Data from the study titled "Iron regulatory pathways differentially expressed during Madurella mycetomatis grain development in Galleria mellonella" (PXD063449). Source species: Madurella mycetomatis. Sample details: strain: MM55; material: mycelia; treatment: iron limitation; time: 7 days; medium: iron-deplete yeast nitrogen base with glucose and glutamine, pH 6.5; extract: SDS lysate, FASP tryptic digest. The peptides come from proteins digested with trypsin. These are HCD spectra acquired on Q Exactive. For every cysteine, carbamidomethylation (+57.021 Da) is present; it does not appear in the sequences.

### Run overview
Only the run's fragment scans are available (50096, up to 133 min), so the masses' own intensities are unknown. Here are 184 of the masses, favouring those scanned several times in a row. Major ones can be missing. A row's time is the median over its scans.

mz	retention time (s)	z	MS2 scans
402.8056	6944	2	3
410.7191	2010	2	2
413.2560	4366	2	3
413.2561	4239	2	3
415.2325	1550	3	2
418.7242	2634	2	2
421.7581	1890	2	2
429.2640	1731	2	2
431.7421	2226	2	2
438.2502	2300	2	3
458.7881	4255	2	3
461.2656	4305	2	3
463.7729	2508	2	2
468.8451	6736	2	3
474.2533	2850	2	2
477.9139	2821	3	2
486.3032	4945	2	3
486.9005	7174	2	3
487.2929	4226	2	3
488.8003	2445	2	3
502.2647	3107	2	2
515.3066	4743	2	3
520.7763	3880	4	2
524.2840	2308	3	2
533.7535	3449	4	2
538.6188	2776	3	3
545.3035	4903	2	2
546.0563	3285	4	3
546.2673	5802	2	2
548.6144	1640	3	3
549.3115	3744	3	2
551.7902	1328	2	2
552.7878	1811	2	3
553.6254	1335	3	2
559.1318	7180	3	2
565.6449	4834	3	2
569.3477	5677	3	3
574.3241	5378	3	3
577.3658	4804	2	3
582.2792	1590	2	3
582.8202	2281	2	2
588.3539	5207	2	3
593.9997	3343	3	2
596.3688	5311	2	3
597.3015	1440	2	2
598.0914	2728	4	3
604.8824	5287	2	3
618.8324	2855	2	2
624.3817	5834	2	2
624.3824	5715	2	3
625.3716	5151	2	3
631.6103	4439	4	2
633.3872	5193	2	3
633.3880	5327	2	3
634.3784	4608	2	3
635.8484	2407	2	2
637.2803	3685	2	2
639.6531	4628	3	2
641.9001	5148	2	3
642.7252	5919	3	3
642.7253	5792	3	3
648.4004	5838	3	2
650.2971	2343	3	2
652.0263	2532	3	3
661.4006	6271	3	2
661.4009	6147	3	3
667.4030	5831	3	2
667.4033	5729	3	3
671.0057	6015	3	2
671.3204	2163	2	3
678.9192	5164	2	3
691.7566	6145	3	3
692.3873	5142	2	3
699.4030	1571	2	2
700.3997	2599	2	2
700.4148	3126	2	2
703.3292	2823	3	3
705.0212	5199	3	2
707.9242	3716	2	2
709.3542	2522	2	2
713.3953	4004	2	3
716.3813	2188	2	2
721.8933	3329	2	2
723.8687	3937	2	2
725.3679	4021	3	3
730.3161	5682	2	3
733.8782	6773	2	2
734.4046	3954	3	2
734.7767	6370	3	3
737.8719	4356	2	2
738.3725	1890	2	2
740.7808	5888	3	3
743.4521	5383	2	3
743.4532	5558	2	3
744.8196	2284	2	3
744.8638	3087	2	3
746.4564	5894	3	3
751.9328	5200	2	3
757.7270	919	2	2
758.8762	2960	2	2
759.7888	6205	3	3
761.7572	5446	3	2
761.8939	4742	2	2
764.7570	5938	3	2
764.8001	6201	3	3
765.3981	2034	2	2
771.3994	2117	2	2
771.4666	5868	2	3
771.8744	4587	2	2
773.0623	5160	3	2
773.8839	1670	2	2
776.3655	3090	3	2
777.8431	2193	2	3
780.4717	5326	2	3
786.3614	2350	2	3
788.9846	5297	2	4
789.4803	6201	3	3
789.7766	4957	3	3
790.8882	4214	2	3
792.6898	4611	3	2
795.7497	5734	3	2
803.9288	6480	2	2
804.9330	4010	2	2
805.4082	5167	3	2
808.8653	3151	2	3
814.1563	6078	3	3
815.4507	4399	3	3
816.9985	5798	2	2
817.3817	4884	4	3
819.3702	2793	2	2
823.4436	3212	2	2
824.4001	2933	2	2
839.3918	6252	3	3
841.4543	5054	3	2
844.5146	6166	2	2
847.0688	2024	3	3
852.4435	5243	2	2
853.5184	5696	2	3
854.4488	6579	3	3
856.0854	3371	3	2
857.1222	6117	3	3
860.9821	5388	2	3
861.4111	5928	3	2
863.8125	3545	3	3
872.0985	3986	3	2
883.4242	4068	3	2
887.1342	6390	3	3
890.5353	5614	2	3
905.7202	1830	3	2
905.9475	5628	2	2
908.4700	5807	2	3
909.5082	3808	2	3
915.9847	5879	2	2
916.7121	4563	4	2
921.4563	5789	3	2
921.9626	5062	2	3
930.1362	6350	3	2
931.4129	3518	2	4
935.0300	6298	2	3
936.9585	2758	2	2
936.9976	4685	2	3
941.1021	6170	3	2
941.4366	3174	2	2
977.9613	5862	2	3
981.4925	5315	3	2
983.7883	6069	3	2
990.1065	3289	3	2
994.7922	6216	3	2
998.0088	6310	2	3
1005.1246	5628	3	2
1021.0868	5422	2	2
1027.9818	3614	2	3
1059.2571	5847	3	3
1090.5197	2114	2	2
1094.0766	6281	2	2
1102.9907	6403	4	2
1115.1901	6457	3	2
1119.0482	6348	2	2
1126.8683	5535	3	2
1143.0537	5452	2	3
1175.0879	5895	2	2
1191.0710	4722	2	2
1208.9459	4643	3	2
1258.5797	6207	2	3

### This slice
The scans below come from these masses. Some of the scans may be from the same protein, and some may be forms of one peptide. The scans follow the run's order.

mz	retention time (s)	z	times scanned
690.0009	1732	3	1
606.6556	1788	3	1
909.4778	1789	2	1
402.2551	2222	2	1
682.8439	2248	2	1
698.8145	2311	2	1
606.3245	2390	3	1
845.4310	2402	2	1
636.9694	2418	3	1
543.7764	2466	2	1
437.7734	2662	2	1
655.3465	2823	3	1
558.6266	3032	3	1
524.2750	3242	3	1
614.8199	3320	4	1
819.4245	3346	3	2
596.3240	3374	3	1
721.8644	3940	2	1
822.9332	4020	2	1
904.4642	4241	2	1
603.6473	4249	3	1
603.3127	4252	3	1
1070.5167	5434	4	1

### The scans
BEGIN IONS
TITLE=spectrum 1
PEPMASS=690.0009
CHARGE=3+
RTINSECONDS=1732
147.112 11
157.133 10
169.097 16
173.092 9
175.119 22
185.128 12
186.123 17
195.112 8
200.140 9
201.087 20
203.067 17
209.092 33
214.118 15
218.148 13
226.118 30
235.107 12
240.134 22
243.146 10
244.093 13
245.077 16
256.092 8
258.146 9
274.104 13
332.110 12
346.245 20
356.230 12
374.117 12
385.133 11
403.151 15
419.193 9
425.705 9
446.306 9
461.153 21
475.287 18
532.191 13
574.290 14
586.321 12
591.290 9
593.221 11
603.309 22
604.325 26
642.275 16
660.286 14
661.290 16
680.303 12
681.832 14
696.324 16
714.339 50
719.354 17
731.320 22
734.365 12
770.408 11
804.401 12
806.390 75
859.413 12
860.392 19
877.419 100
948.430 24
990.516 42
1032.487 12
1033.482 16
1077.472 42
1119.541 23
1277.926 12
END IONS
Interpreted peaks: [(147.112, "y1+"), (157.133, "internal LA-CO"), (173.092, "internal AE-CO"), (185.128, "internal LA"), (200.140, "y2-H2O+"), (201.087, "internal AE"), (203.067, "internal SD"), (218.148, "y2+"), (226.118, "b2-NH3+"), (235.107, "internal YA"), (240.134, "internal EK-H2O"), (243.146, "b2+"), (244.093, "internal DQ"), (245.077, "internal DE"), (256.092, "internal ASD-H2O"), (258.146, "internal EK"), (274.104, "internal ASD"), (332.110, "internal SDE"), (346.245, "y3+"), (356.230, "b3+"), (374.117, "internal DEE"), (461.153, "internal SDEE"), (475.287, "y4+"), (586.321, "y5-H2O+"), (604.325, "y5+"), (696.324, "b6-H2O+"), (714.339, "b6+"), (719.354, "y6+"), (806.390, "y7+"), (859.413, "y8-H2O+"), (860.392, "b7-NH3+"), (877.419, "b7+"), (948.430, "b8+"), (990.516, "y9+"), (1077.472, "b9+"), (1119.541, "y10+")]
Proposed sequence: NKLDDQYAELASDEEKAK via the M+1 peak - 0.99
Protein: Heat shock protein hsp88 (MMYC01_200975, A0A175WGF5)

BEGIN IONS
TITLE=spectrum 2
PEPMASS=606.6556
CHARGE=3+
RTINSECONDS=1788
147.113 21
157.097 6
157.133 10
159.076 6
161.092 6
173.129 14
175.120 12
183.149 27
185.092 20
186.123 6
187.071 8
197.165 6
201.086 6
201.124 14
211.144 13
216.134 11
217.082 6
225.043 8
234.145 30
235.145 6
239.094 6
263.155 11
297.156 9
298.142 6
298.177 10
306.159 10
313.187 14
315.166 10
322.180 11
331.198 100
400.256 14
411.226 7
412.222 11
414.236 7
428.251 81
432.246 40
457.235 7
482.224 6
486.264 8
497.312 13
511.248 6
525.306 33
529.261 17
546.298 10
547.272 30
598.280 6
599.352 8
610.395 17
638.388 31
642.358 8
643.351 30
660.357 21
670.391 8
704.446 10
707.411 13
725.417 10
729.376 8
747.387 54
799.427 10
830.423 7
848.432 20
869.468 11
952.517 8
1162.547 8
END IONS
Interpreted peaks: [(147.113, "y1+"), (157.097, "y3-H2O++"), (159.076, "internal GT"), (173.129, "internal IS-CO"), (183.149, "internal LP-CO"), (185.092, "internal PS"), (186.123, "b2+"), (187.071, "internal GE"), (201.124, "internal IS"), (211.144, "internal LP"), (216.134, "y2-H2O+"), (217.082, "internal DT"), (234.145, "y2+"), (263.155, "b5++"), (297.156, "b3-H2O+"), (298.142, "b3-NH3+"), (298.177, "internal PIS"), (313.187, "y3-H2O+"), (315.166, "b3+"), (331.198, "y3+"), (400.256, "a4+"), (411.226, "b4-NH3+"), (414.236, "y4-H2O+"), (428.251, "b4+"), (432.246, "y4+"), (497.312, "a5+"), (525.306, "b5+"), (529.261, "y5-H2O+"), (547.272, "y5+"), (610.395, "a6+"), (638.388, "b6+"), (660.357, "y6+"), (707.411, "b7-H2O+"), (725.417, "b7+"), (729.376, "y7-H2O+"), (747.387, "y7+"), (830.423, "y8-H2O+"), (848.432, "y8+"), (869.468, "b9+"), (952.517, "b10-H2O+")]
Proposed sequence: KGELPISSGTTSLDTPSK - 0.99
Protein: Heat shock protein hsp88 (MMYC01_200975, A0A175WGF5)

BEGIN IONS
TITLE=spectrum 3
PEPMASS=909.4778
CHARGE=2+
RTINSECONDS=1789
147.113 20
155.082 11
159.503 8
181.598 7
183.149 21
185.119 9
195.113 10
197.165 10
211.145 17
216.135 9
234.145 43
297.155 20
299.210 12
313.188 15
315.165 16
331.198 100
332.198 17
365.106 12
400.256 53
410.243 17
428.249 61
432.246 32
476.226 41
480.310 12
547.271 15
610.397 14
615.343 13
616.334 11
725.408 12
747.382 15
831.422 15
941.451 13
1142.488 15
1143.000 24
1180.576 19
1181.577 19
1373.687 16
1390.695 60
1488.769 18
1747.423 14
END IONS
Same neutral mass as scan 2, at another charge and at about the same time. The peaks in common include that scan's b4+, b7+, y1+, y2+, y3+, y4+, y5+ and y7+.
Interpreted peaks: [(147.113, "y1+"), (183.149, "internal LP-CO"), (211.145, "internal LP"), (216.135, "y2-H2O+"), (234.145, "y2+"), (297.155, "b3-H2O+"), (313.188, "y3-H2O+"), (315.165, "b3+"), (331.198, "y3+"), (400.256, "a4+"), (410.243, "b4-H2O+"), (428.249, "b4+"), (432.246, "y4+"), (547.271, "y5+"), (725.408, "b7+"), (747.382, "y7+"), (831.422, "y8-NH3+"), (1180.576, "y12+"), (1181.577, "y12+ isotope"), (1373.687, "y14-NH3+"), (1390.695, "y14+")]
Proposed sequence: KGELPISSGTTSLDTPSK - 0.99
Protein: Heat shock protein hsp88 (MMYC01_200975, A0A175WGF5)

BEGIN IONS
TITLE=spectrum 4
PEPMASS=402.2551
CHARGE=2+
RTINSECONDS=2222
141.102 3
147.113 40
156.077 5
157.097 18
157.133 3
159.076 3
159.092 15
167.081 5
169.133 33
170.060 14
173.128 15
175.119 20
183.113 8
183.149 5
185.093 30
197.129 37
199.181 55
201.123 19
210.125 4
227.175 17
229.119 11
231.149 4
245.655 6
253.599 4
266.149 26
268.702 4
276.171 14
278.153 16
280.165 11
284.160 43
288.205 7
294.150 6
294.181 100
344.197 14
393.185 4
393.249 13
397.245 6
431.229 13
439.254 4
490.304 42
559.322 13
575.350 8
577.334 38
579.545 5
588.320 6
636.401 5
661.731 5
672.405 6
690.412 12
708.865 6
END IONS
Interpreted peaks: [(147.113, "y1+"), (157.097, "internal SP-CO"), (167.081, "internal SP-H2O"), (169.133, "internal PV-CO"), (173.128, "internal LS-CO"), (183.113, "internal LS-H2O"), (185.093, "internal SP"), (197.129, "internal PV"), (199.181, "a2+"), (201.123, "internal LS"), (227.175, "b2+"), (245.655, "y4++"), (266.149, "internal SPV-H2O"), (276.171, "y2-H2O+"), (280.165, "y5-H2O++"), (284.160, "internal SPV"), (294.181, "y2+"), (344.197, "internal PVF"), (393.249, "y3+"), (397.245, "internal LSPV"), (431.229, "internal SPVF"), (490.304, "y4+"), (559.322, "y5-H2O+"), (577.334, "y5+"), (672.405, "y6-H2O+"), (690.412, "y6+")]
Proposed sequence: ILSPVFK - 0.99
Protein: Heat shock protein hsp88 (MMYC01_200975, A0A175WGF5)

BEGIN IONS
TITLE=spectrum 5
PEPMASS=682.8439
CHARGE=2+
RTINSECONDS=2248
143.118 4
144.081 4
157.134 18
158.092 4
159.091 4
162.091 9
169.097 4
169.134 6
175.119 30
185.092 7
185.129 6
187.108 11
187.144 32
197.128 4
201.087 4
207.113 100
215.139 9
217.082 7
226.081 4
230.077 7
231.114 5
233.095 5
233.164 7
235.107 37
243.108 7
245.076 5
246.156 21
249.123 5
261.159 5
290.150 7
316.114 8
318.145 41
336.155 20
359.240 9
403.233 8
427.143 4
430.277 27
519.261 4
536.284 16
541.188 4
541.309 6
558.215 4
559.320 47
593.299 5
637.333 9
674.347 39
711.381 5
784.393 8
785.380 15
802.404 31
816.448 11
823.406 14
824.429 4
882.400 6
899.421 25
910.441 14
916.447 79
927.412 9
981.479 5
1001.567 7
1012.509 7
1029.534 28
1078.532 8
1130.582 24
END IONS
Interpreted peaks: [(157.134, "internal AI-CO"), (158.092, "y1-NH3+"), (175.119, "y1+"), (185.129, "internal AI"), (187.144, "internal TL-CO"), (197.128, "internal TL-H2O"), (201.087, "internal EA"), (207.113, "a2+"), (215.139, "internal TL"), (217.082, "internal DE-CO"), (231.114, "internal FT-H2O"), (235.107, "b2+"), (243.108, "internal NQ"), (245.076, "internal DE"), (246.156, "y2+"), (249.123, "internal FT"), (316.114, "internal DEA"), (318.145, "b3-H2O+"), (336.155, "b3+"), (359.240, "y3+"), (430.277, "y4+"), (541.309, "y5-H2O+"), (559.320, "y5+"), (674.347, "y6+"), (784.393, "y7-H2O+"), (785.380, "y7-NH3+"), (802.404, "y7+"), (899.421, "y8-NH3+"), (916.447, "y8+"), (1012.509, "y9-NH3+"), (1029.534, "y9+"), (1130.582, "y10+")]
Proposed sequence: SFTLNQDEAIAR - 0.99
Protein: Heat shock protein hsp88 (MMYC01_200975, A0A175WGF5)

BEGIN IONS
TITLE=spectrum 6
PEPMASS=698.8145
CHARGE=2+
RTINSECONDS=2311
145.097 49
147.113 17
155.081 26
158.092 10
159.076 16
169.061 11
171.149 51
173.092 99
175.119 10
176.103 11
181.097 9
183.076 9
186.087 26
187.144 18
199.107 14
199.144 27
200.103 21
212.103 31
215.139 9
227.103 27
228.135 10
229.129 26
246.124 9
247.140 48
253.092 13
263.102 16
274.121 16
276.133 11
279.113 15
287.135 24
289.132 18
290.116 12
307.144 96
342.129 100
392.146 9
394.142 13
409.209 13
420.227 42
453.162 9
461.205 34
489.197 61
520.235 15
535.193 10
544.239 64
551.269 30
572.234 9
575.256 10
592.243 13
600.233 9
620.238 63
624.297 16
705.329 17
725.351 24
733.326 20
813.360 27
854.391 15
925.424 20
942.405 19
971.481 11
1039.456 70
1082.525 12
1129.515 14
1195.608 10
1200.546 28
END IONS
Interpreted peaks: [(145.097, "a2+"), (147.113, "y1+"), (155.081, "b2-H2O+"), (173.092, "b2+"), (212.103, "b3-H2O+"), (287.135, "internal TGQ"), (289.132, "y2-H2O+"), (290.116, "y2-NH3+"), (307.144, "y2+"), (342.129, "internal PED"), (392.146, "internal EDF"), (394.142, "internal DFM"), (420.227, "y3+"), (489.197, "internal PEDF"), (520.235, "y8++"), (551.269, "y4+"), (575.256, "y9-H2O++"), (620.238, "internal PEDFM"), (733.326, "internal PEDFMI"), (813.360, "y6+"), (942.405, "y7+"), (1039.456, "y8+")]
Proposed sequence: ATGQPEDFMICK - 0.99
Protein: Heat shock protein hsp88 (MMYC01_200975, A0A175WGF5)

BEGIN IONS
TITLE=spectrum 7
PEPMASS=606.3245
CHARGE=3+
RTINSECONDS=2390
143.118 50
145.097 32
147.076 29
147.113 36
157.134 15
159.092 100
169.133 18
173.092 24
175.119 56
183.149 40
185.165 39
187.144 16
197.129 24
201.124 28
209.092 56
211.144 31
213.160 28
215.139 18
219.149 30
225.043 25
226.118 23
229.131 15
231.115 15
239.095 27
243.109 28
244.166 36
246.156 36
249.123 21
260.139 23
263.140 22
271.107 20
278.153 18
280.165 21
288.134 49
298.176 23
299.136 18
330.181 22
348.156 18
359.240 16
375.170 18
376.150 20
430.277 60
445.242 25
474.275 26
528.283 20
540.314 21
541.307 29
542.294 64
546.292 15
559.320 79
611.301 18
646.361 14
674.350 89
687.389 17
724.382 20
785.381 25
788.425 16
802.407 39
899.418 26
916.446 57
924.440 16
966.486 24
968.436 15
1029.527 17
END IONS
Relative to scan 5, the neutral mass is about 452.28 Da heavier. The peaks in common include that scan's y2+, y3+, y4+, y5+, y6+, y7+, y8+ and y9+. Moved by the same mass: scan 5's b2+ to 687.389 (b6+ here), b3+ to 788.425 (b7+ here).
Interpreted peaks: [(175.119, "y1+"), (226.118, "b2-NH3+"), (229.131, "y2-NH3+"), (246.156, "y2+"), (280.165, "y5++"), (298.176, "internal PLS"), (359.240, "y3+"), (430.277, "y4+"), (445.242, "internal PLSF"), (540.314, "b5+"), (541.307, "y5-H2O+"), (542.294, "y5-NH3+"), (546.292, "internal PLSFT"), (559.320, "y5+"), (674.350, "y6+"), (687.389, "b6+"), (785.381, "y7-NH3+"), (788.425, "b7+"), (802.407, "y7+"), (899.418, "y8-NH3+"), (916.446, "y8+"), (1029.527, "y9+")]
Proposed sequence: NKPLSFTLNQDEAIAR - 0.99
Protein: Heat shock protein hsp88 (MMYC01_200975, A0A175WGF5)

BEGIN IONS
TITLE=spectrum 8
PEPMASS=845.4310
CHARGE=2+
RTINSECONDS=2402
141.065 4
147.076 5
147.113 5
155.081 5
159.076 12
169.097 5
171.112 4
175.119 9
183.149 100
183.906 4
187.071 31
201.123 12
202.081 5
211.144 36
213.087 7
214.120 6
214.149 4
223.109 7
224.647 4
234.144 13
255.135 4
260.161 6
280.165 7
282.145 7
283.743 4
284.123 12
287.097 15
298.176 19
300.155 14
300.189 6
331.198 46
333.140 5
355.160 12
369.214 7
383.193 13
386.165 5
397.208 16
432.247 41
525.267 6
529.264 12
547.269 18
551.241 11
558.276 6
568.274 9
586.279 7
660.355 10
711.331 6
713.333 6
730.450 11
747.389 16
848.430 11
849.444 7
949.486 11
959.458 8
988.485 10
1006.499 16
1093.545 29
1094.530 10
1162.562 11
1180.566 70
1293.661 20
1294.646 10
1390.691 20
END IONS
Against scan 3, the neutral mass is about 128.09 Da lighter. The peaks in common include scan 3's y1+, y2+, y3+, y4+, y5+, y7+, y12+ and y14+. Shifted by that mass: scan 3's b3+ to 187.071 (b2+ here), b4+ to 300.155 (b3+ here).
Interpreted peaks: [(147.113, "y1+"), (159.076, "a2+"), (183.149, "internal LP-CO"), (187.071, "b2+"), (201.123, "internal IS"), (211.144, "internal LP"), (234.144, "y2+"), (280.165, "internal PIS-H2O"), (282.145, "b3-H2O+"), (298.176, "internal PIS"), (300.155, "b3+"), (331.198, "y3+"), (333.140, "internal SSGT"), (369.214, "a4+"), (397.208, "b4+"), (432.247, "y4+"), (529.264, "y5-H2O+"), (547.269, "y5+"), (660.355, "y6+"), (747.389, "y7+"), (848.430, "y8+"), (949.486, "y9+"), (988.485, "y10-H2O+"), (1006.499, "y10+"), (1093.545, "y11+"), (1162.562, "y12-H2O+"), (1180.566, "y12+"), (1293.661, "y13+"), (1390.691, "y14+")]
Proposed sequence: GELPISSGTTSLDTPSK - 0.99
Protein: Heat shock protein hsp88 (MMYC01_200975, A0A175WGF5)

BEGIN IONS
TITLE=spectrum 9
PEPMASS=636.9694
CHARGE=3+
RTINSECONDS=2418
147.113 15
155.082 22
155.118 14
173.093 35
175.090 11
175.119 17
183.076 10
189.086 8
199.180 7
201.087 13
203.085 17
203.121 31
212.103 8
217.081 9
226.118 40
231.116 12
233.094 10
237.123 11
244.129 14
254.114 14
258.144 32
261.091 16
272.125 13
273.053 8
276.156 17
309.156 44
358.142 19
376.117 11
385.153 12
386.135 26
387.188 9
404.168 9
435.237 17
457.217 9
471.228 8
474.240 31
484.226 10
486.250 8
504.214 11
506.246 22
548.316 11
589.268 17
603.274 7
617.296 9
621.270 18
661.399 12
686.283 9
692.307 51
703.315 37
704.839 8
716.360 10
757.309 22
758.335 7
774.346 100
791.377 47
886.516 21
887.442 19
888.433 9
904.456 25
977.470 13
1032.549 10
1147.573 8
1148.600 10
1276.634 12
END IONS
Interpreted peaks: [(147.113, "y1+"), (173.093, "a2+"), (175.090, "internal AM-CO"), (183.076, "b2-H2O+"), (189.086, "internal DT-CO"), (201.087, "b2+"), (203.085, "internal AM"), (203.121, "internal MV-CO"), (217.081, "internal DT"), (231.116, "internal MV"), (233.094, "internal ME-CO"), (244.129, "a3+"), (254.114, "b3-H2O+"), (258.144, "y2-H2O+"), (261.091, "internal ME"), (272.125, "b3+"), (276.156, "y2+"), (376.117, "internal MED"), (385.153, "b4-H2O+"), (387.188, "y3-H2O+"), (484.226, "b5-H2O+"), (504.214, "internal MEDK"), (506.246, "y4+"), (621.270, "y5+"), (692.307, "y6+"), (774.346, "y7-NH3+"), (791.377, "y7+"), (887.442, "y8-NH3+"), (904.456, "y8+"), (1032.549, "y9+"), (1147.573, "y10+"), (1276.634, "y11+")]
Proposed sequence: EAAMVMEDKLVADTEEK - 0.99
Protein: Heat shock protein hsp88 (MMYC01_200975, A0A175WGF5)

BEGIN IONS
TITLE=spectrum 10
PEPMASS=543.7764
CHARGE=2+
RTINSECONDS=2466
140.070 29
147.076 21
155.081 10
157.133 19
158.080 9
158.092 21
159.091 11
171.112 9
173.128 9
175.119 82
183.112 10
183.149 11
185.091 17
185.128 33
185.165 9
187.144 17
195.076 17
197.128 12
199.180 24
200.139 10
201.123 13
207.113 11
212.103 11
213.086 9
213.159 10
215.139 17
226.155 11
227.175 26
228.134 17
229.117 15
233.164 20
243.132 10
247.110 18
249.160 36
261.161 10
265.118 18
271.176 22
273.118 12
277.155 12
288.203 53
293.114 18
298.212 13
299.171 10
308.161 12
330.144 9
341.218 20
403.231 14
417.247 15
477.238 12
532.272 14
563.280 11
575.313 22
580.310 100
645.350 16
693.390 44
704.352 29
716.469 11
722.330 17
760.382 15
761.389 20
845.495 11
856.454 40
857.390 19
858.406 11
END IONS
Interpreted peaks: [(158.092, "y1-NH3+"), (175.119, "y1+"), (213.086, "b2-H2O+"), (271.176, "y2-NH3+"), (288.203, "y2+"), (417.247, "y3+"), (563.280, "y4-NH3+"), (580.310, "y4+"), (693.390, "y5+"), (856.454, "y6+")]
Proposed sequence: ETYIYELR - 0.99
Protein: Heat shock protein hsp88 (MMYC01_200975, A0A175WGF5)

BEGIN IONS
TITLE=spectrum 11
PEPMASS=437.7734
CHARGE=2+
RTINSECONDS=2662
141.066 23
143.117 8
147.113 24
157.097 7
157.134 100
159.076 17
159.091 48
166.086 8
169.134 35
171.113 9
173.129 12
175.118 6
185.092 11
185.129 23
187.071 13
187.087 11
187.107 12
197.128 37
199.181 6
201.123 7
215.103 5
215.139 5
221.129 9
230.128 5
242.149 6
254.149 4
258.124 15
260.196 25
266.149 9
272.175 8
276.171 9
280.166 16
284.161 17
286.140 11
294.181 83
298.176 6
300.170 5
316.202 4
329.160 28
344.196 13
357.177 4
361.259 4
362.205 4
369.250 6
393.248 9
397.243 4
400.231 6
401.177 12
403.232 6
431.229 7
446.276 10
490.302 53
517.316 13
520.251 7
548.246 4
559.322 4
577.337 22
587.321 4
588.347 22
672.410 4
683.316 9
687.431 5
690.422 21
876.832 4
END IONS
Relative to scan 4, this peptide measures about 71.04 Da heavier. The peaks in common include that scan's y1+, y2+, y3+, y4+, y5+ and y6+.
Interpreted peaks: [(147.113, "y1+"), (157.134, "a2+"), (185.129, "b2+"), (266.149, "internal SPV-H2O"), (276.171, "y2-H2O+"), (280.166, "y5-H2O++"), (284.161, "internal SPV"), (294.181, "y2+"), (298.176, "internal LSP"), (344.196, "internal PVF"), (393.248, "y3+"), (397.243, "internal LSPV"), (431.229, "internal SPVF"), (490.302, "y4+"), (559.322, "y5-H2O+"), (577.337, "y5+"), (672.410, "y6-H2O+"), (690.422, "y6+")]
Proposed sequence: AILSPVFK - 0.99
Protein: Heat shock protein hsp88 (MMYC01_200975, A0A175WGF5)

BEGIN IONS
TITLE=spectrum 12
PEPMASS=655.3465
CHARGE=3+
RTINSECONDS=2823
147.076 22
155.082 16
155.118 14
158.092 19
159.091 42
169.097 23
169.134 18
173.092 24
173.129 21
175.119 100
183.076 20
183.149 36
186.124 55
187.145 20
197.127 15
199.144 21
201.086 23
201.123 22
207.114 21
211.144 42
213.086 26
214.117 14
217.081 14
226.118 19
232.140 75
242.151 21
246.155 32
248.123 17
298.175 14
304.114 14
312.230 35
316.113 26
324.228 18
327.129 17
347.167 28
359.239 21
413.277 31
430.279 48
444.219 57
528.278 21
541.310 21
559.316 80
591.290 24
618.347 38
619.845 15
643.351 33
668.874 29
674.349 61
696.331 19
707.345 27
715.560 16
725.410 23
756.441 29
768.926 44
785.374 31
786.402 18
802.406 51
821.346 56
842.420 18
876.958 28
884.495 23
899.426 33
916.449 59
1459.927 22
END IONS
Compared with scan 7, the neutral mass is about 147.07 Da heavier. The peaks in common include that scan's y1+, y2+, y3+, y4+, y5+, y6+, y7+ and y8+.
Interpreted peaks: [(158.092, "y1-NH3+"), (175.119, "y1+"), (246.155, "y2+"), (298.175, "internal PLS"), (316.113, "internal DEA"), (359.239, "y3+"), (430.279, "y4+"), (541.310, "y5-H2O+"), (559.316, "y5+"), (674.349, "y6+"), (785.374, "y7-NH3+"), (802.406, "y7+"), (899.426, "y8-NH3+"), (916.449, "y8+")]
Proposed sequence: FNKPLSFTLNQDEAIAR - 0.99
Protein: Heat shock protein hsp88 (MMYC01_200975, A0A175WGF5)

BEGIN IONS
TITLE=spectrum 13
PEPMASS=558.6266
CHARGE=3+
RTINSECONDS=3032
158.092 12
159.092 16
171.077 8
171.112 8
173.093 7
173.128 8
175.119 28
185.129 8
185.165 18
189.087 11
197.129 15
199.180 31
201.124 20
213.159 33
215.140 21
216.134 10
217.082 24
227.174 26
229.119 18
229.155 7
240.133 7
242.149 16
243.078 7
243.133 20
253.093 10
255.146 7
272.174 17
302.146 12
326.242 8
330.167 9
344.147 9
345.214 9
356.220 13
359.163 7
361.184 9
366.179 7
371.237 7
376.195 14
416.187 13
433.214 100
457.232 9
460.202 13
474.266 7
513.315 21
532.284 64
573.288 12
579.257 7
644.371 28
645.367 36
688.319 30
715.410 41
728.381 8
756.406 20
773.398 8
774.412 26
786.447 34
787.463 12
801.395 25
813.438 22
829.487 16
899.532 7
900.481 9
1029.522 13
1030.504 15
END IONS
Interpreted peaks: [(158.092, "y1-NH3+"), (173.093, "b3++"), (175.119, "y1+"), (185.165, "internal IV-CO"), (201.124, "internal DI-CO"), (213.159, "internal IV"), (215.140, "internal EI-CO"), (216.134, "b2+"), (229.119, "internal DI"), (243.133, "internal EI"), (302.146, "y3-NH3+"), (344.147, "internal DID"), (359.163, "y4-NH3+"), (376.195, "y4+"), (416.187, "y5-NH3+"), (433.214, "y5+"), (457.232, "internal DIDI"), (460.202, "b4+"), (532.284, "y6+"), (573.288, "b5+"), (645.367, "y7+"), (688.319, "b6+"), (756.406, "y8-H2O+"), (774.412, "y8+"), (801.395, "b7+"), (900.481, "b8+"), (1029.522, "b9+")]
Proposed sequence: SKEDIDIVEIVGGGSR - 0.99
Protein: Heat shock protein hsp88 (MMYC01_200975, A0A175WGF5)

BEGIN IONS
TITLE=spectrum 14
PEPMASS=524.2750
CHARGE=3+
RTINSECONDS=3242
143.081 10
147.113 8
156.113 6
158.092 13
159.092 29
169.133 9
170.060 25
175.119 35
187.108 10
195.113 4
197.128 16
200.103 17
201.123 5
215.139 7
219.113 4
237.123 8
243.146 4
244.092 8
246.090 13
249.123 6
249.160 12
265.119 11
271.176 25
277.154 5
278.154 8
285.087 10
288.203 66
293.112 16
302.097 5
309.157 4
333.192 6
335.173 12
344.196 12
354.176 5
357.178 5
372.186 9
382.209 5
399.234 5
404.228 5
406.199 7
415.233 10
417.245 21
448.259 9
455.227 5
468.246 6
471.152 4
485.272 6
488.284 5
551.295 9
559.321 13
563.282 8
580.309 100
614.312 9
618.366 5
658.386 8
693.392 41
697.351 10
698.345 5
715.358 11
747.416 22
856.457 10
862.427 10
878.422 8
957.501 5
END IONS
Against scan 10, the neutral mass is about 484.26 Da heavier. The peaks in common include that scan's y1+, y2+, y3+, y4+, y5+ and y6+.
Interpreted peaks: [(158.092, "y1-NH3+"), (175.119, "y1+"), (237.123, "internal TY-CO"), (243.146, "b2+"), (244.092, "internal NE"), (249.160, "internal YI-CO"), (265.119, "internal TY"), (271.176, "y2-NH3+"), (277.154, "internal YI"), (288.203, "y2+"), (293.112, "internal YE"), (344.196, "a3+"), (354.176, "b3-H2O+"), (357.178, "internal NEL"), (372.186, "b3+"), (399.234, "y3-H2O+"), (406.199, "internal IYE"), (417.245, "y3+"), (468.246, "b4-NH3+"), (485.272, "b4+"), (563.282, "y4-NH3+"), (580.309, "y4+"), (614.312, "b5+"), (693.392, "y5+"), (697.351, "b6-H2O+"), (715.358, "b6+"), (856.457, "y6+"), (878.422, "b7+"), (957.501, "y7+")]
Proposed sequence: KNELETYIYELR - 0.99
Protein: Heat shock protein hsp88 (MMYC01_200975, A0A175WGF5)

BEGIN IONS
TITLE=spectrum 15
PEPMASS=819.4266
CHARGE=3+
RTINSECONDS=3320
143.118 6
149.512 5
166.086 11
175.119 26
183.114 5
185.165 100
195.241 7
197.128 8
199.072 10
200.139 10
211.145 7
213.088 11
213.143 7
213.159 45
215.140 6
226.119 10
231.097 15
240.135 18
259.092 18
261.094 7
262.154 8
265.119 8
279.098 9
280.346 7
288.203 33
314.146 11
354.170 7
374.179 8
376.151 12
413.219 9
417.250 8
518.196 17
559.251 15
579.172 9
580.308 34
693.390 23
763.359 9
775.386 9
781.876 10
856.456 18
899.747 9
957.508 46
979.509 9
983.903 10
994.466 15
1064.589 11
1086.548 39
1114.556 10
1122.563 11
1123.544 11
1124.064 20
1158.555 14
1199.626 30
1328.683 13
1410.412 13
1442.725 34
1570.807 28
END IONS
Relative to scan 14, the neutral mass is about 885.45 Da heavier. The peaks in common include that scan's y1+, y2+, y3+, y4+, y5+, y6+ and y7+.
Interpreted peaks: [(175.119, "y1+"), (185.165, "a2+"), (213.088, "internal TE-H2O"), (213.159, "b2+"), (231.097, "internal TE"), (259.092, "internal EE"), (265.119, "internal TY"), (288.203, "y2+"), (417.250, "y3+"), (580.308, "y4+"), (693.390, "y5+"), (856.456, "y6+"), (957.508, "y7+"), (1086.548, "y8+"), (1122.563, "y18++"), (1199.626, "y9+"), (1328.683, "y10+"), (1442.725, "y11+"), (1570.807, "y12+")]
Proposed sequence: LVADTEEKKNELETYIYELR - 0.99
Protein: Heat shock protein hsp88 (MMYC01_200975, A0A175WGF5)

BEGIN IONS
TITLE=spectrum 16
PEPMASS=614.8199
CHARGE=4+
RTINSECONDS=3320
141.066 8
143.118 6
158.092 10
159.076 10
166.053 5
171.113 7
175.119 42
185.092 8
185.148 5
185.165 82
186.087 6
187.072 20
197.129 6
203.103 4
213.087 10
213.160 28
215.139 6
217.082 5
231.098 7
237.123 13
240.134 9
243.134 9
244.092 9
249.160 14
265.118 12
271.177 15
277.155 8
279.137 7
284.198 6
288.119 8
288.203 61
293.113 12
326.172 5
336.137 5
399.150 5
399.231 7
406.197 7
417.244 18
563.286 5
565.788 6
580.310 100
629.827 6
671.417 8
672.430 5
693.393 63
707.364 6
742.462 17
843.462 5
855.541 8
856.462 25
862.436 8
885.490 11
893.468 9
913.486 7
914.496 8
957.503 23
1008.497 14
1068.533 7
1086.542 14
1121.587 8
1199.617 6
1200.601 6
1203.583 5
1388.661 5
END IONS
Same neutral mass as scan 15, in a different charge state and at about the same time. Shared peaks include that scan's y2+, y3+, y4+, y5+, y6+, y7+, y8+ and y9+.
Interpreted peaks: [(143.118, "internal VA-CO"), (158.092, "y1-NH3+"), (159.076, "internal AD-CO"), (171.113, "internal VA"), (175.119, "y1+"), (185.165, "a2+"), (187.072, "internal AD"), (203.103, "internal TE-CO"), (213.087, "internal TE-H2O"), (213.160, "b2+"), (215.139, "internal EL-CO"), (217.082, "internal DT"), (231.098, "internal TE"), (237.123, "internal TY-CO"), (243.134, "internal EL"), (244.092, "internal NE"), (249.160, "internal YI-CO"), (265.118, "internal TY"), (271.177, "y2-NH3+"), (277.155, "internal YI"), (284.198, "b3+"), (288.119, "internal ADT"), (288.203, "y2+"), (293.113, "internal YE"), (406.197, "internal IYE"), (417.244, "y3+"), (563.286, "y4-NH3+"), (580.310, "y4+"), (693.393, "y5+"), (856.462, "y6+"), (957.503, "y7+"), (1068.533, "y8-H2O+"), (1086.542, "y8+"), (1199.617, "y9+")]
Proposed sequence: LVADTEEKKNELETYIYELR - 0.99
Protein: Heat shock protein hsp88 (MMYC01_200975, A0A175WGF5)

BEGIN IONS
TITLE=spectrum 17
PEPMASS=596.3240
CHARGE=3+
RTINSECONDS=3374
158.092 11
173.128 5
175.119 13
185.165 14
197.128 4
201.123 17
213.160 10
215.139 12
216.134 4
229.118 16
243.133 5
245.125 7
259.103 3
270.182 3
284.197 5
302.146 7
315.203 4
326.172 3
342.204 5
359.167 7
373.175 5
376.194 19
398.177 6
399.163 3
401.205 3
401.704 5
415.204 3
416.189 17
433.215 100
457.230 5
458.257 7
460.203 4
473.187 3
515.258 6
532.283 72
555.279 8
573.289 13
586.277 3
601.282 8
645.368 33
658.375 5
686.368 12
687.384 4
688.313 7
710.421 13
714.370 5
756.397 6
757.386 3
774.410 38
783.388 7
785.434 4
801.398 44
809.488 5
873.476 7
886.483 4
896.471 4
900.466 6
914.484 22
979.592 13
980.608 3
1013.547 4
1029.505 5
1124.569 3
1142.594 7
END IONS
Against scan 13, the neutral mass is about 113.09 Da heavier. The peaks in common include scan 13's y1+, y4+, y5+, y6+, y7+ and y8+. Shifted by that mass: that scan's b4+ to 573.289 (b5+ here), b5+ to 686.368 (b6+ here), b6+ to 801.398 (b7+ here), b7+ to 914.484 (b8+ here), b9+ to 1142.594 (b10+ here).
Interpreted peaks: [(158.092, "y1-NH3+"), (173.128, "a2+"), (175.119, "y1+"), (185.165, "internal IV-CO"), (201.123, "b2+"), (213.160, "internal IV"), (215.139, "internal EI-CO"), (216.134, "internal SK"), (229.118, "internal DI"), (243.133, "internal EI"), (245.125, "y2-NH3+"), (259.103, "internal GGGS"), (270.182, "internal IVG"), (302.146, "y3-NH3+"), (342.204, "internal IDI"), (359.167, "y4-NH3+"), (373.175, "internal KED"), (376.194, "y4+"), (401.205, "b7++"), (415.204, "y5-H2O+"), (416.189, "y5-NH3+"), (433.215, "y5+"), (457.230, "internal DIDI"), (458.257, "b4+"), (460.203, "internal SKED"), (473.187, "internal EDID"), (515.258, "y6-NH3+"), (532.283, "y6+"), (555.279, "b5-H2O+"), (573.289, "b5+"), (645.368, "y7+"), (658.375, "a6+"), (686.368, "b6+"), (756.397, "y8-H2O+"), (757.386, "y8-NH3+"), (774.410, "y8+"), (783.388, "b7-H2O+"), (801.398, "b7+"), (873.476, "y9+"), (886.483, "a8+"), (896.471, "b8-H2O+"), (914.484, "b8+"), (1013.547, "b9+"), (1142.594, "b10+")]
Proposed sequence: LSKEDIDIVEIVGGGSR - 0.99
Protein: Heat shock protein hsp88 (MMYC01_200975, A0A175WGF5)

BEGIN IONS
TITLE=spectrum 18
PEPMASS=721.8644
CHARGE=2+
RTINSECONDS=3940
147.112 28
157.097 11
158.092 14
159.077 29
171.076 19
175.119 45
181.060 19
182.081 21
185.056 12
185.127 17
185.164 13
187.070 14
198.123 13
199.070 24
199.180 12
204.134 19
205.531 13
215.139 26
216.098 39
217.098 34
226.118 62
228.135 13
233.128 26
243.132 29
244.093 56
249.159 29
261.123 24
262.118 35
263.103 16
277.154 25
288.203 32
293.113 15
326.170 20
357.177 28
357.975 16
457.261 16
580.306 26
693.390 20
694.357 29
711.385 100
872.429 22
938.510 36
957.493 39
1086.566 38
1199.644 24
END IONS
Compared with scan 14, the neutral mass is about 128.09 Da lighter. Recurring here: that scan's y1+, y2+, y4+, y5+ and y7+. Shifted by that mass: that scan's b3+ to 244.093 (b2+ here), b4+ to 357.177 (b3+ here).
Interpreted peaks: [(158.092, "y1-NH3+"), (175.119, "y1+"), (216.098, "a2+"), (244.093, "b2+"), (288.203, "y2+"), (357.177, "b3+"), (580.306, "y4+"), (693.390, "y5+"), (957.493, "y7+"), (1086.566, "y8+"), (1199.644, "y9+")]
Proposed sequence: NELETYIYELR - 0.99
Protein: Heat shock protein hsp88 (MMYC01_200975, A0A175WGF5)

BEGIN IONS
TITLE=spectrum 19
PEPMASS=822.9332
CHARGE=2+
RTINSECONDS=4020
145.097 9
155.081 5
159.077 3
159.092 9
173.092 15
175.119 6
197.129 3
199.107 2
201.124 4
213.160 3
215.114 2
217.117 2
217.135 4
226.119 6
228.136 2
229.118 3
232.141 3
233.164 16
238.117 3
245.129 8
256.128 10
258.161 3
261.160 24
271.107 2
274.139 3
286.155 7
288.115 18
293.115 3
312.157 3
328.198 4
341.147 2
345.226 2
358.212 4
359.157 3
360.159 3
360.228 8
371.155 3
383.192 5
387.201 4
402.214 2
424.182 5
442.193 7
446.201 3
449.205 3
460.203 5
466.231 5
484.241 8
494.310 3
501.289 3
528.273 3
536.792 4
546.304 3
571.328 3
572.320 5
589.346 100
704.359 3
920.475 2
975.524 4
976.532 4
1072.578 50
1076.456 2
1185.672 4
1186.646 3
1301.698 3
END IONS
Interpreted peaks: [(145.097, "a2+"), (155.081, "b2-H2O+"), (159.077, "internal GT"), (173.092, "b2+"), (175.119, "y1+"), (201.124, "internal DL-CO"), (215.114, "y2-NH3+"), (217.135, "internal PF-CO"), (229.118, "internal DL"), (232.141, "y2+"), (233.164, "internal FI-CO"), (245.129, "internal PF"), (256.128, "b3-H2O+"), (261.160, "internal FI"), (274.139, "b3+"), (328.198, "y3-NH3+"), (345.226, "y3+"), (358.212, "internal PFI"), (359.157, "internal ATAD"), (383.192, "internal DLPG"), (442.193, "b5-H2O+"), (460.203, "b5+"), (484.241, "internal PGTID"), (528.273, "y10-NH3++"), (536.792, "y10++"), (572.320, "y5-NH3+"), (589.346, "y5+"), (975.524, "y9+"), (976.532, "y9+ isotope"), (1072.578, "y10+"), (1185.672, "y11+")]
Proposed sequence: TATADLPGTIDPFIGR - 0.99
Protein: Heat shock protein hsp88 (MMYC01_200975, A0A175WGF5)

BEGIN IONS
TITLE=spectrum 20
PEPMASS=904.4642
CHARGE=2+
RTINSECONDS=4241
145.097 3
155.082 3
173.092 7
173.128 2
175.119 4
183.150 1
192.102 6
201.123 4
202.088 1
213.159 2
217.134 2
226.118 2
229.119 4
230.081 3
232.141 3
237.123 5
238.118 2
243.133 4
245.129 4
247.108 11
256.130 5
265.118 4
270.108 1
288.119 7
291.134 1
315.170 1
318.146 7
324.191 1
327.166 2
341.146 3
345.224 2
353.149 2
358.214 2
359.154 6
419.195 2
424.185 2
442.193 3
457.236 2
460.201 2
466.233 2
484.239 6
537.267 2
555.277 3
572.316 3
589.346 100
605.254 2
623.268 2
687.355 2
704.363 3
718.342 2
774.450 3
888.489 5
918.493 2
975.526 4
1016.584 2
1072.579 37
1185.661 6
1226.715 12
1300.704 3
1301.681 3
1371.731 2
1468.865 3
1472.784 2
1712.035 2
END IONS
Relative to scan 19, the neutral mass is about 163.06 Da heavier. Recurring here: that scan's y1+, y2+, y3+, y5+, y9+, y10+ and y11+. Moved by the same mass: scan 19's b5+ to 623.268 (b6+ here).
Interpreted peaks: [(145.097, "internal TA-CO"), (155.082, "internal PG"), (173.092, "internal TA"), (175.119, "y1+"), (201.123, "internal DL-CO"), (217.134, "internal PF-CO"), (229.119, "internal DL"), (232.141, "y2+"), (237.123, "a2+"), (238.118, "internal PGT-H2O"), (245.129, "internal PF"), (247.108, "b2-H2O+"), (256.130, "internal PGT"), (265.118, "b2+"), (270.108, "internal TAD-H2O"), (288.119, "internal TAD"), (318.146, "b3-H2O+"), (345.224, "y3+"), (358.214, "internal PFI"), (359.154, "internal ATAD"), (419.195, "b4-H2O+"), (484.239, "internal PGTID"), (572.316, "y5-NH3+"), (589.346, "y5+"), (605.254, "b6-H2O+"), (623.268, "b6+"), (718.342, "b7-H2O+"), (975.526, "y9+"), (1072.579, "y10+"), (1185.661, "y11+"), (1300.704, "y12+"), (1371.731, "y13+"), (1472.784, "y14+")]
Proposed sequence: YTATADLPGTIDPFIGR - 0.99
Protein: Heat shock protein hsp88 (MMYC01_200975, A0A175WGF5)

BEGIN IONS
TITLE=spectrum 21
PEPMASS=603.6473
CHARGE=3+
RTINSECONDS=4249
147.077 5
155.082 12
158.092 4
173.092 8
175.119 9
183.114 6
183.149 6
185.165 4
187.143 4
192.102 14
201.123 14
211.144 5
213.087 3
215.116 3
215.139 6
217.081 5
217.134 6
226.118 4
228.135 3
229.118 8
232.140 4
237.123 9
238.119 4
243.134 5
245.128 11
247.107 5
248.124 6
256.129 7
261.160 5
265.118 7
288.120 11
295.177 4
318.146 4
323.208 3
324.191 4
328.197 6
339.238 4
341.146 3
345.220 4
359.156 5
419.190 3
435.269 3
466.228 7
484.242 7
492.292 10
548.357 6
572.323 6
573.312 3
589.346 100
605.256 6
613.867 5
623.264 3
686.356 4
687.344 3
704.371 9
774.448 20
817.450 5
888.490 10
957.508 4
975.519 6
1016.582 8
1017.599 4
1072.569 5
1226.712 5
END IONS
Interpreted peaks: [(155.082, "internal PG"), (158.092, "y1-NH3+"), (173.092, "internal TA"), (175.119, "y1+"), (183.149, "internal LP-CO"), (187.143, "internal TI-CO"), (201.123, "internal DL-CO"), (211.144, "internal LP"), (213.087, "internal DP"), (215.116, "y2-NH3+"), (215.139, "internal TI"), (217.134, "internal PF-CO"), (229.118, "internal DL"), (232.140, "y2+"), (237.123, "a2+"), (238.119, "internal PGT-H2O"), (245.128, "internal PF"), (247.107, "b2-H2O+"), (256.129, "internal PGT"), (261.160, "internal FI"), (265.118, "b2+"), (288.120, "internal TAD"), (295.177, "y5++"), (318.146, "b3-H2O+"), (328.197, "y3-NH3+"), (345.220, "y3+"), (359.156, "internal ATAD"), (419.190, "b4-H2O+"), (484.242, "internal PGTID"), (492.292, "y4+"), (572.323, "y5-NH3+"), (589.346, "y5+"), (605.256, "b6-H2O+"), (623.264, "b6+"), (686.356, "y13++"), (687.344, "y6-NH3+"), (704.371, "y6+"), (817.450, "y7+"), (957.508, "y9-H2O+"), (975.519, "y9+"), (1072.569, "y10+")]
Proposed sequence: YTATADLPGTIDPFIGR via the M+1 peak - 0.99
Protein: Heat shock protein hsp88 (MMYC01_200975, A0A175WGF5)

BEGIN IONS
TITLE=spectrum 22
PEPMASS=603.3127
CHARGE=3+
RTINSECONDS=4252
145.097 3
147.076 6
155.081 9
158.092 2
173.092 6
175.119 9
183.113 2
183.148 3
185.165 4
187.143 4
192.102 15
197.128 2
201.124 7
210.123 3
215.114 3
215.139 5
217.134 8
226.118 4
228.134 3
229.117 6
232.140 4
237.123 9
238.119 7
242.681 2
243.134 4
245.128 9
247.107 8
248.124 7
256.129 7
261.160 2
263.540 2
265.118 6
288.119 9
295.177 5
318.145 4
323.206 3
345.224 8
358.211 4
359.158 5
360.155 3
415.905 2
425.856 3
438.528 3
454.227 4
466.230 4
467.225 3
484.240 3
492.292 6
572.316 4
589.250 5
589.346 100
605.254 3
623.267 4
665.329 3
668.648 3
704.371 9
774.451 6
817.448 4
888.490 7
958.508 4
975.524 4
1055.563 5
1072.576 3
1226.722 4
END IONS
Same neutral mass as scan 20, at another charge and at about the same time. Recurring here: that scan's b2+, b6+, y1+, y2+, y3+, y5+, y9+ and y10+.
Interpreted peaks: [(145.097, "internal TA-CO"), (155.081, "internal PG"), (158.092, "y1-NH3+"), (173.092, "internal TA"), (175.119, "y1+"), (187.143, "internal TI-CO"), (197.128, "internal TI-H2O"), (201.124, "internal DL-CO"), (215.114, "y2-NH3+"), (215.139, "internal TI"), (217.134, "internal PF-CO"), (229.117, "internal DL"), (232.140, "y2+"), (237.123, "a2+"), (238.119, "internal PGT-H2O"), (245.128, "internal PF"), (247.107, "b2-H2O+"), (256.129, "internal PGT"), (261.160, "internal FI"), (265.118, "b2+"), (288.119, "internal TAD"), (295.177, "y5++"), (318.145, "b3-H2O+"), (345.224, "y3+"), (358.211, "internal PFI"), (359.158, "internal ATAD"), (360.155, "internal DPF"), (484.240, "internal PGTID"), (492.292, "y4+"), (572.316, "y5-NH3+"), (589.346, "y5+"), (605.254, "b6-H2O+"), (623.267, "b6+"), (704.371, "y6+"), (817.448, "y7+"), (975.524, "y9+"), (1072.576, "y10+")]
Proposed sequence: YTATADLPGTIDPFIGR - 0.99
Protein: Heat shock protein hsp88 (MMYC01_200975, A0A175WGF5)

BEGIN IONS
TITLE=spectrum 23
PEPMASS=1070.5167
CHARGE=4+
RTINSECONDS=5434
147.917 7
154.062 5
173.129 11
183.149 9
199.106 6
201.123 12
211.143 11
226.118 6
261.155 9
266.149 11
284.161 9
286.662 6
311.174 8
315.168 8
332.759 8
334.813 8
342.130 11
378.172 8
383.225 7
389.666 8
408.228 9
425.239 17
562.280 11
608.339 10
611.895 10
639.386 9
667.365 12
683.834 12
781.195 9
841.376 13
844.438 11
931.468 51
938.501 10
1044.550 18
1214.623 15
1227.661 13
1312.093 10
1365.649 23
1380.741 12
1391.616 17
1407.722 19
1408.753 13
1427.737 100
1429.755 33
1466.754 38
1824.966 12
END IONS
Interpreted peaks: [(261.155, "y2+"), (315.168, "internal KDA"), (342.130, "internal PDE"), (408.228, "y3+"), (608.339, "y5+"), (931.468, "b8+"), (1044.550, "b9+"), (1365.649, "y12+"), (1407.722, "b12+")]
Proposed sequence: VRDFAVQDIISYPIEFCWDKDAEIPDEDTSLTVFNK via the M+3 peak - 0.60
Protein: Heat shock protein hsp88 (MMYC01_200975, A0A175WGF5), if the peptide is right

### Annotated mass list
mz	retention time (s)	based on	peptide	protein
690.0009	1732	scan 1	NKLDDQYAELASDEEKAK via the M+1 peak	Heat shock protein hsp88 (A0A175WGF5)
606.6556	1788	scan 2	KGELPISSGTTSLDTPSK	Heat shock protein hsp88 (A0A175WGF5)
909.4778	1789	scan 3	KGELPISSGTTSLDTPSK	Heat shock protein hsp88 (A0A175WGF5)
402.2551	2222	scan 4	ILSPVFK	Heat shock protein hsp88 (A0A175WGF5)
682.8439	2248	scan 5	SFTLNQDEAIAR	Heat shock protein hsp88 (A0A175WGF5)
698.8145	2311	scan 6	ATGQPEDFMICK	Heat shock protein hsp88 (A0A175WGF5)
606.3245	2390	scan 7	NKPLSFTLNQDEAIAR	Heat shock protein hsp88 (A0A175WGF5)
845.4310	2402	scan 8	GELPISSGTTSLDTPSK	Heat shock protein hsp88 (A0A175WGF5)
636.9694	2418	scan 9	EAAMVMEDKLVADTEEK	Heat shock protein hsp88 (A0A175WGF5)
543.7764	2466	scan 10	ETYIYELR	Heat shock protein hsp88 (A0A175WGF5)
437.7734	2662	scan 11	AILSPVFK	Heat shock protein hsp88 (A0A175WGF5)
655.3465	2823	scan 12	FNKPLSFTLNQDEAIAR	Heat shock protein hsp88 (A0A175WGF5)
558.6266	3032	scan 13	SKEDIDIVEIVGGGSR	Heat shock protein hsp88 (A0A175WGF5)
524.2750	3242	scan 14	KNELETYIYELR	Heat shock protein hsp88 (A0A175WGF5)
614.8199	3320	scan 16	LVADTEEKKNELETYIYELR	Heat shock protein hsp88 (A0A175WGF5)
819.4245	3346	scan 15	LVADTEEKKNELETYIYELR	Heat shock protein hsp88 (A0A175WGF5)
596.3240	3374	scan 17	LSKEDIDIVEIVGGGSR	Heat shock protein hsp88 (A0A175WGF5)
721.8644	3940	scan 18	NELETYIYELR	Heat shock protein hsp88 (A0A175WGF5)
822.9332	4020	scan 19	TATADLPGTIDPFIGR	Heat shock protein hsp88 (A0A175WGF5)
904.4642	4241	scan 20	YTATADLPGTIDPFIGR	Heat shock protein hsp88 (A0A175WGF5)
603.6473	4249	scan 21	YTATADLPGTIDPFIGR via the M+1 peak	Heat shock protein hsp88 (A0A175WGF5)
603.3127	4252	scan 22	YTATADLPGTIDPFIGR	Heat shock protein hsp88 (A0A175WGF5)
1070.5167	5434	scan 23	VRDFAVQDIISYPIEFCWDKDAEIPDEDTSLTVFNK via the M+3 peak (uncertain)	Heat shock protein hsp88 (A0A175WGF5), if the peptide is right

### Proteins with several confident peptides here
- Scans 1, 2, 3, 4, 5, 6, 7, 8, 9, 10, 11, 12, 13, 14, 15, 16, 17, 18, 19, 20, 21 and 22: 18 peptides of Heat shock protein hsp88 (MMYC01_200975, A0A175WGF5). These scans cover residues 328-344, 356-372, 379-386, 446-462, 470-481, 609-626 and 633-679 of its 785 residues. Scan 23 may belong here too.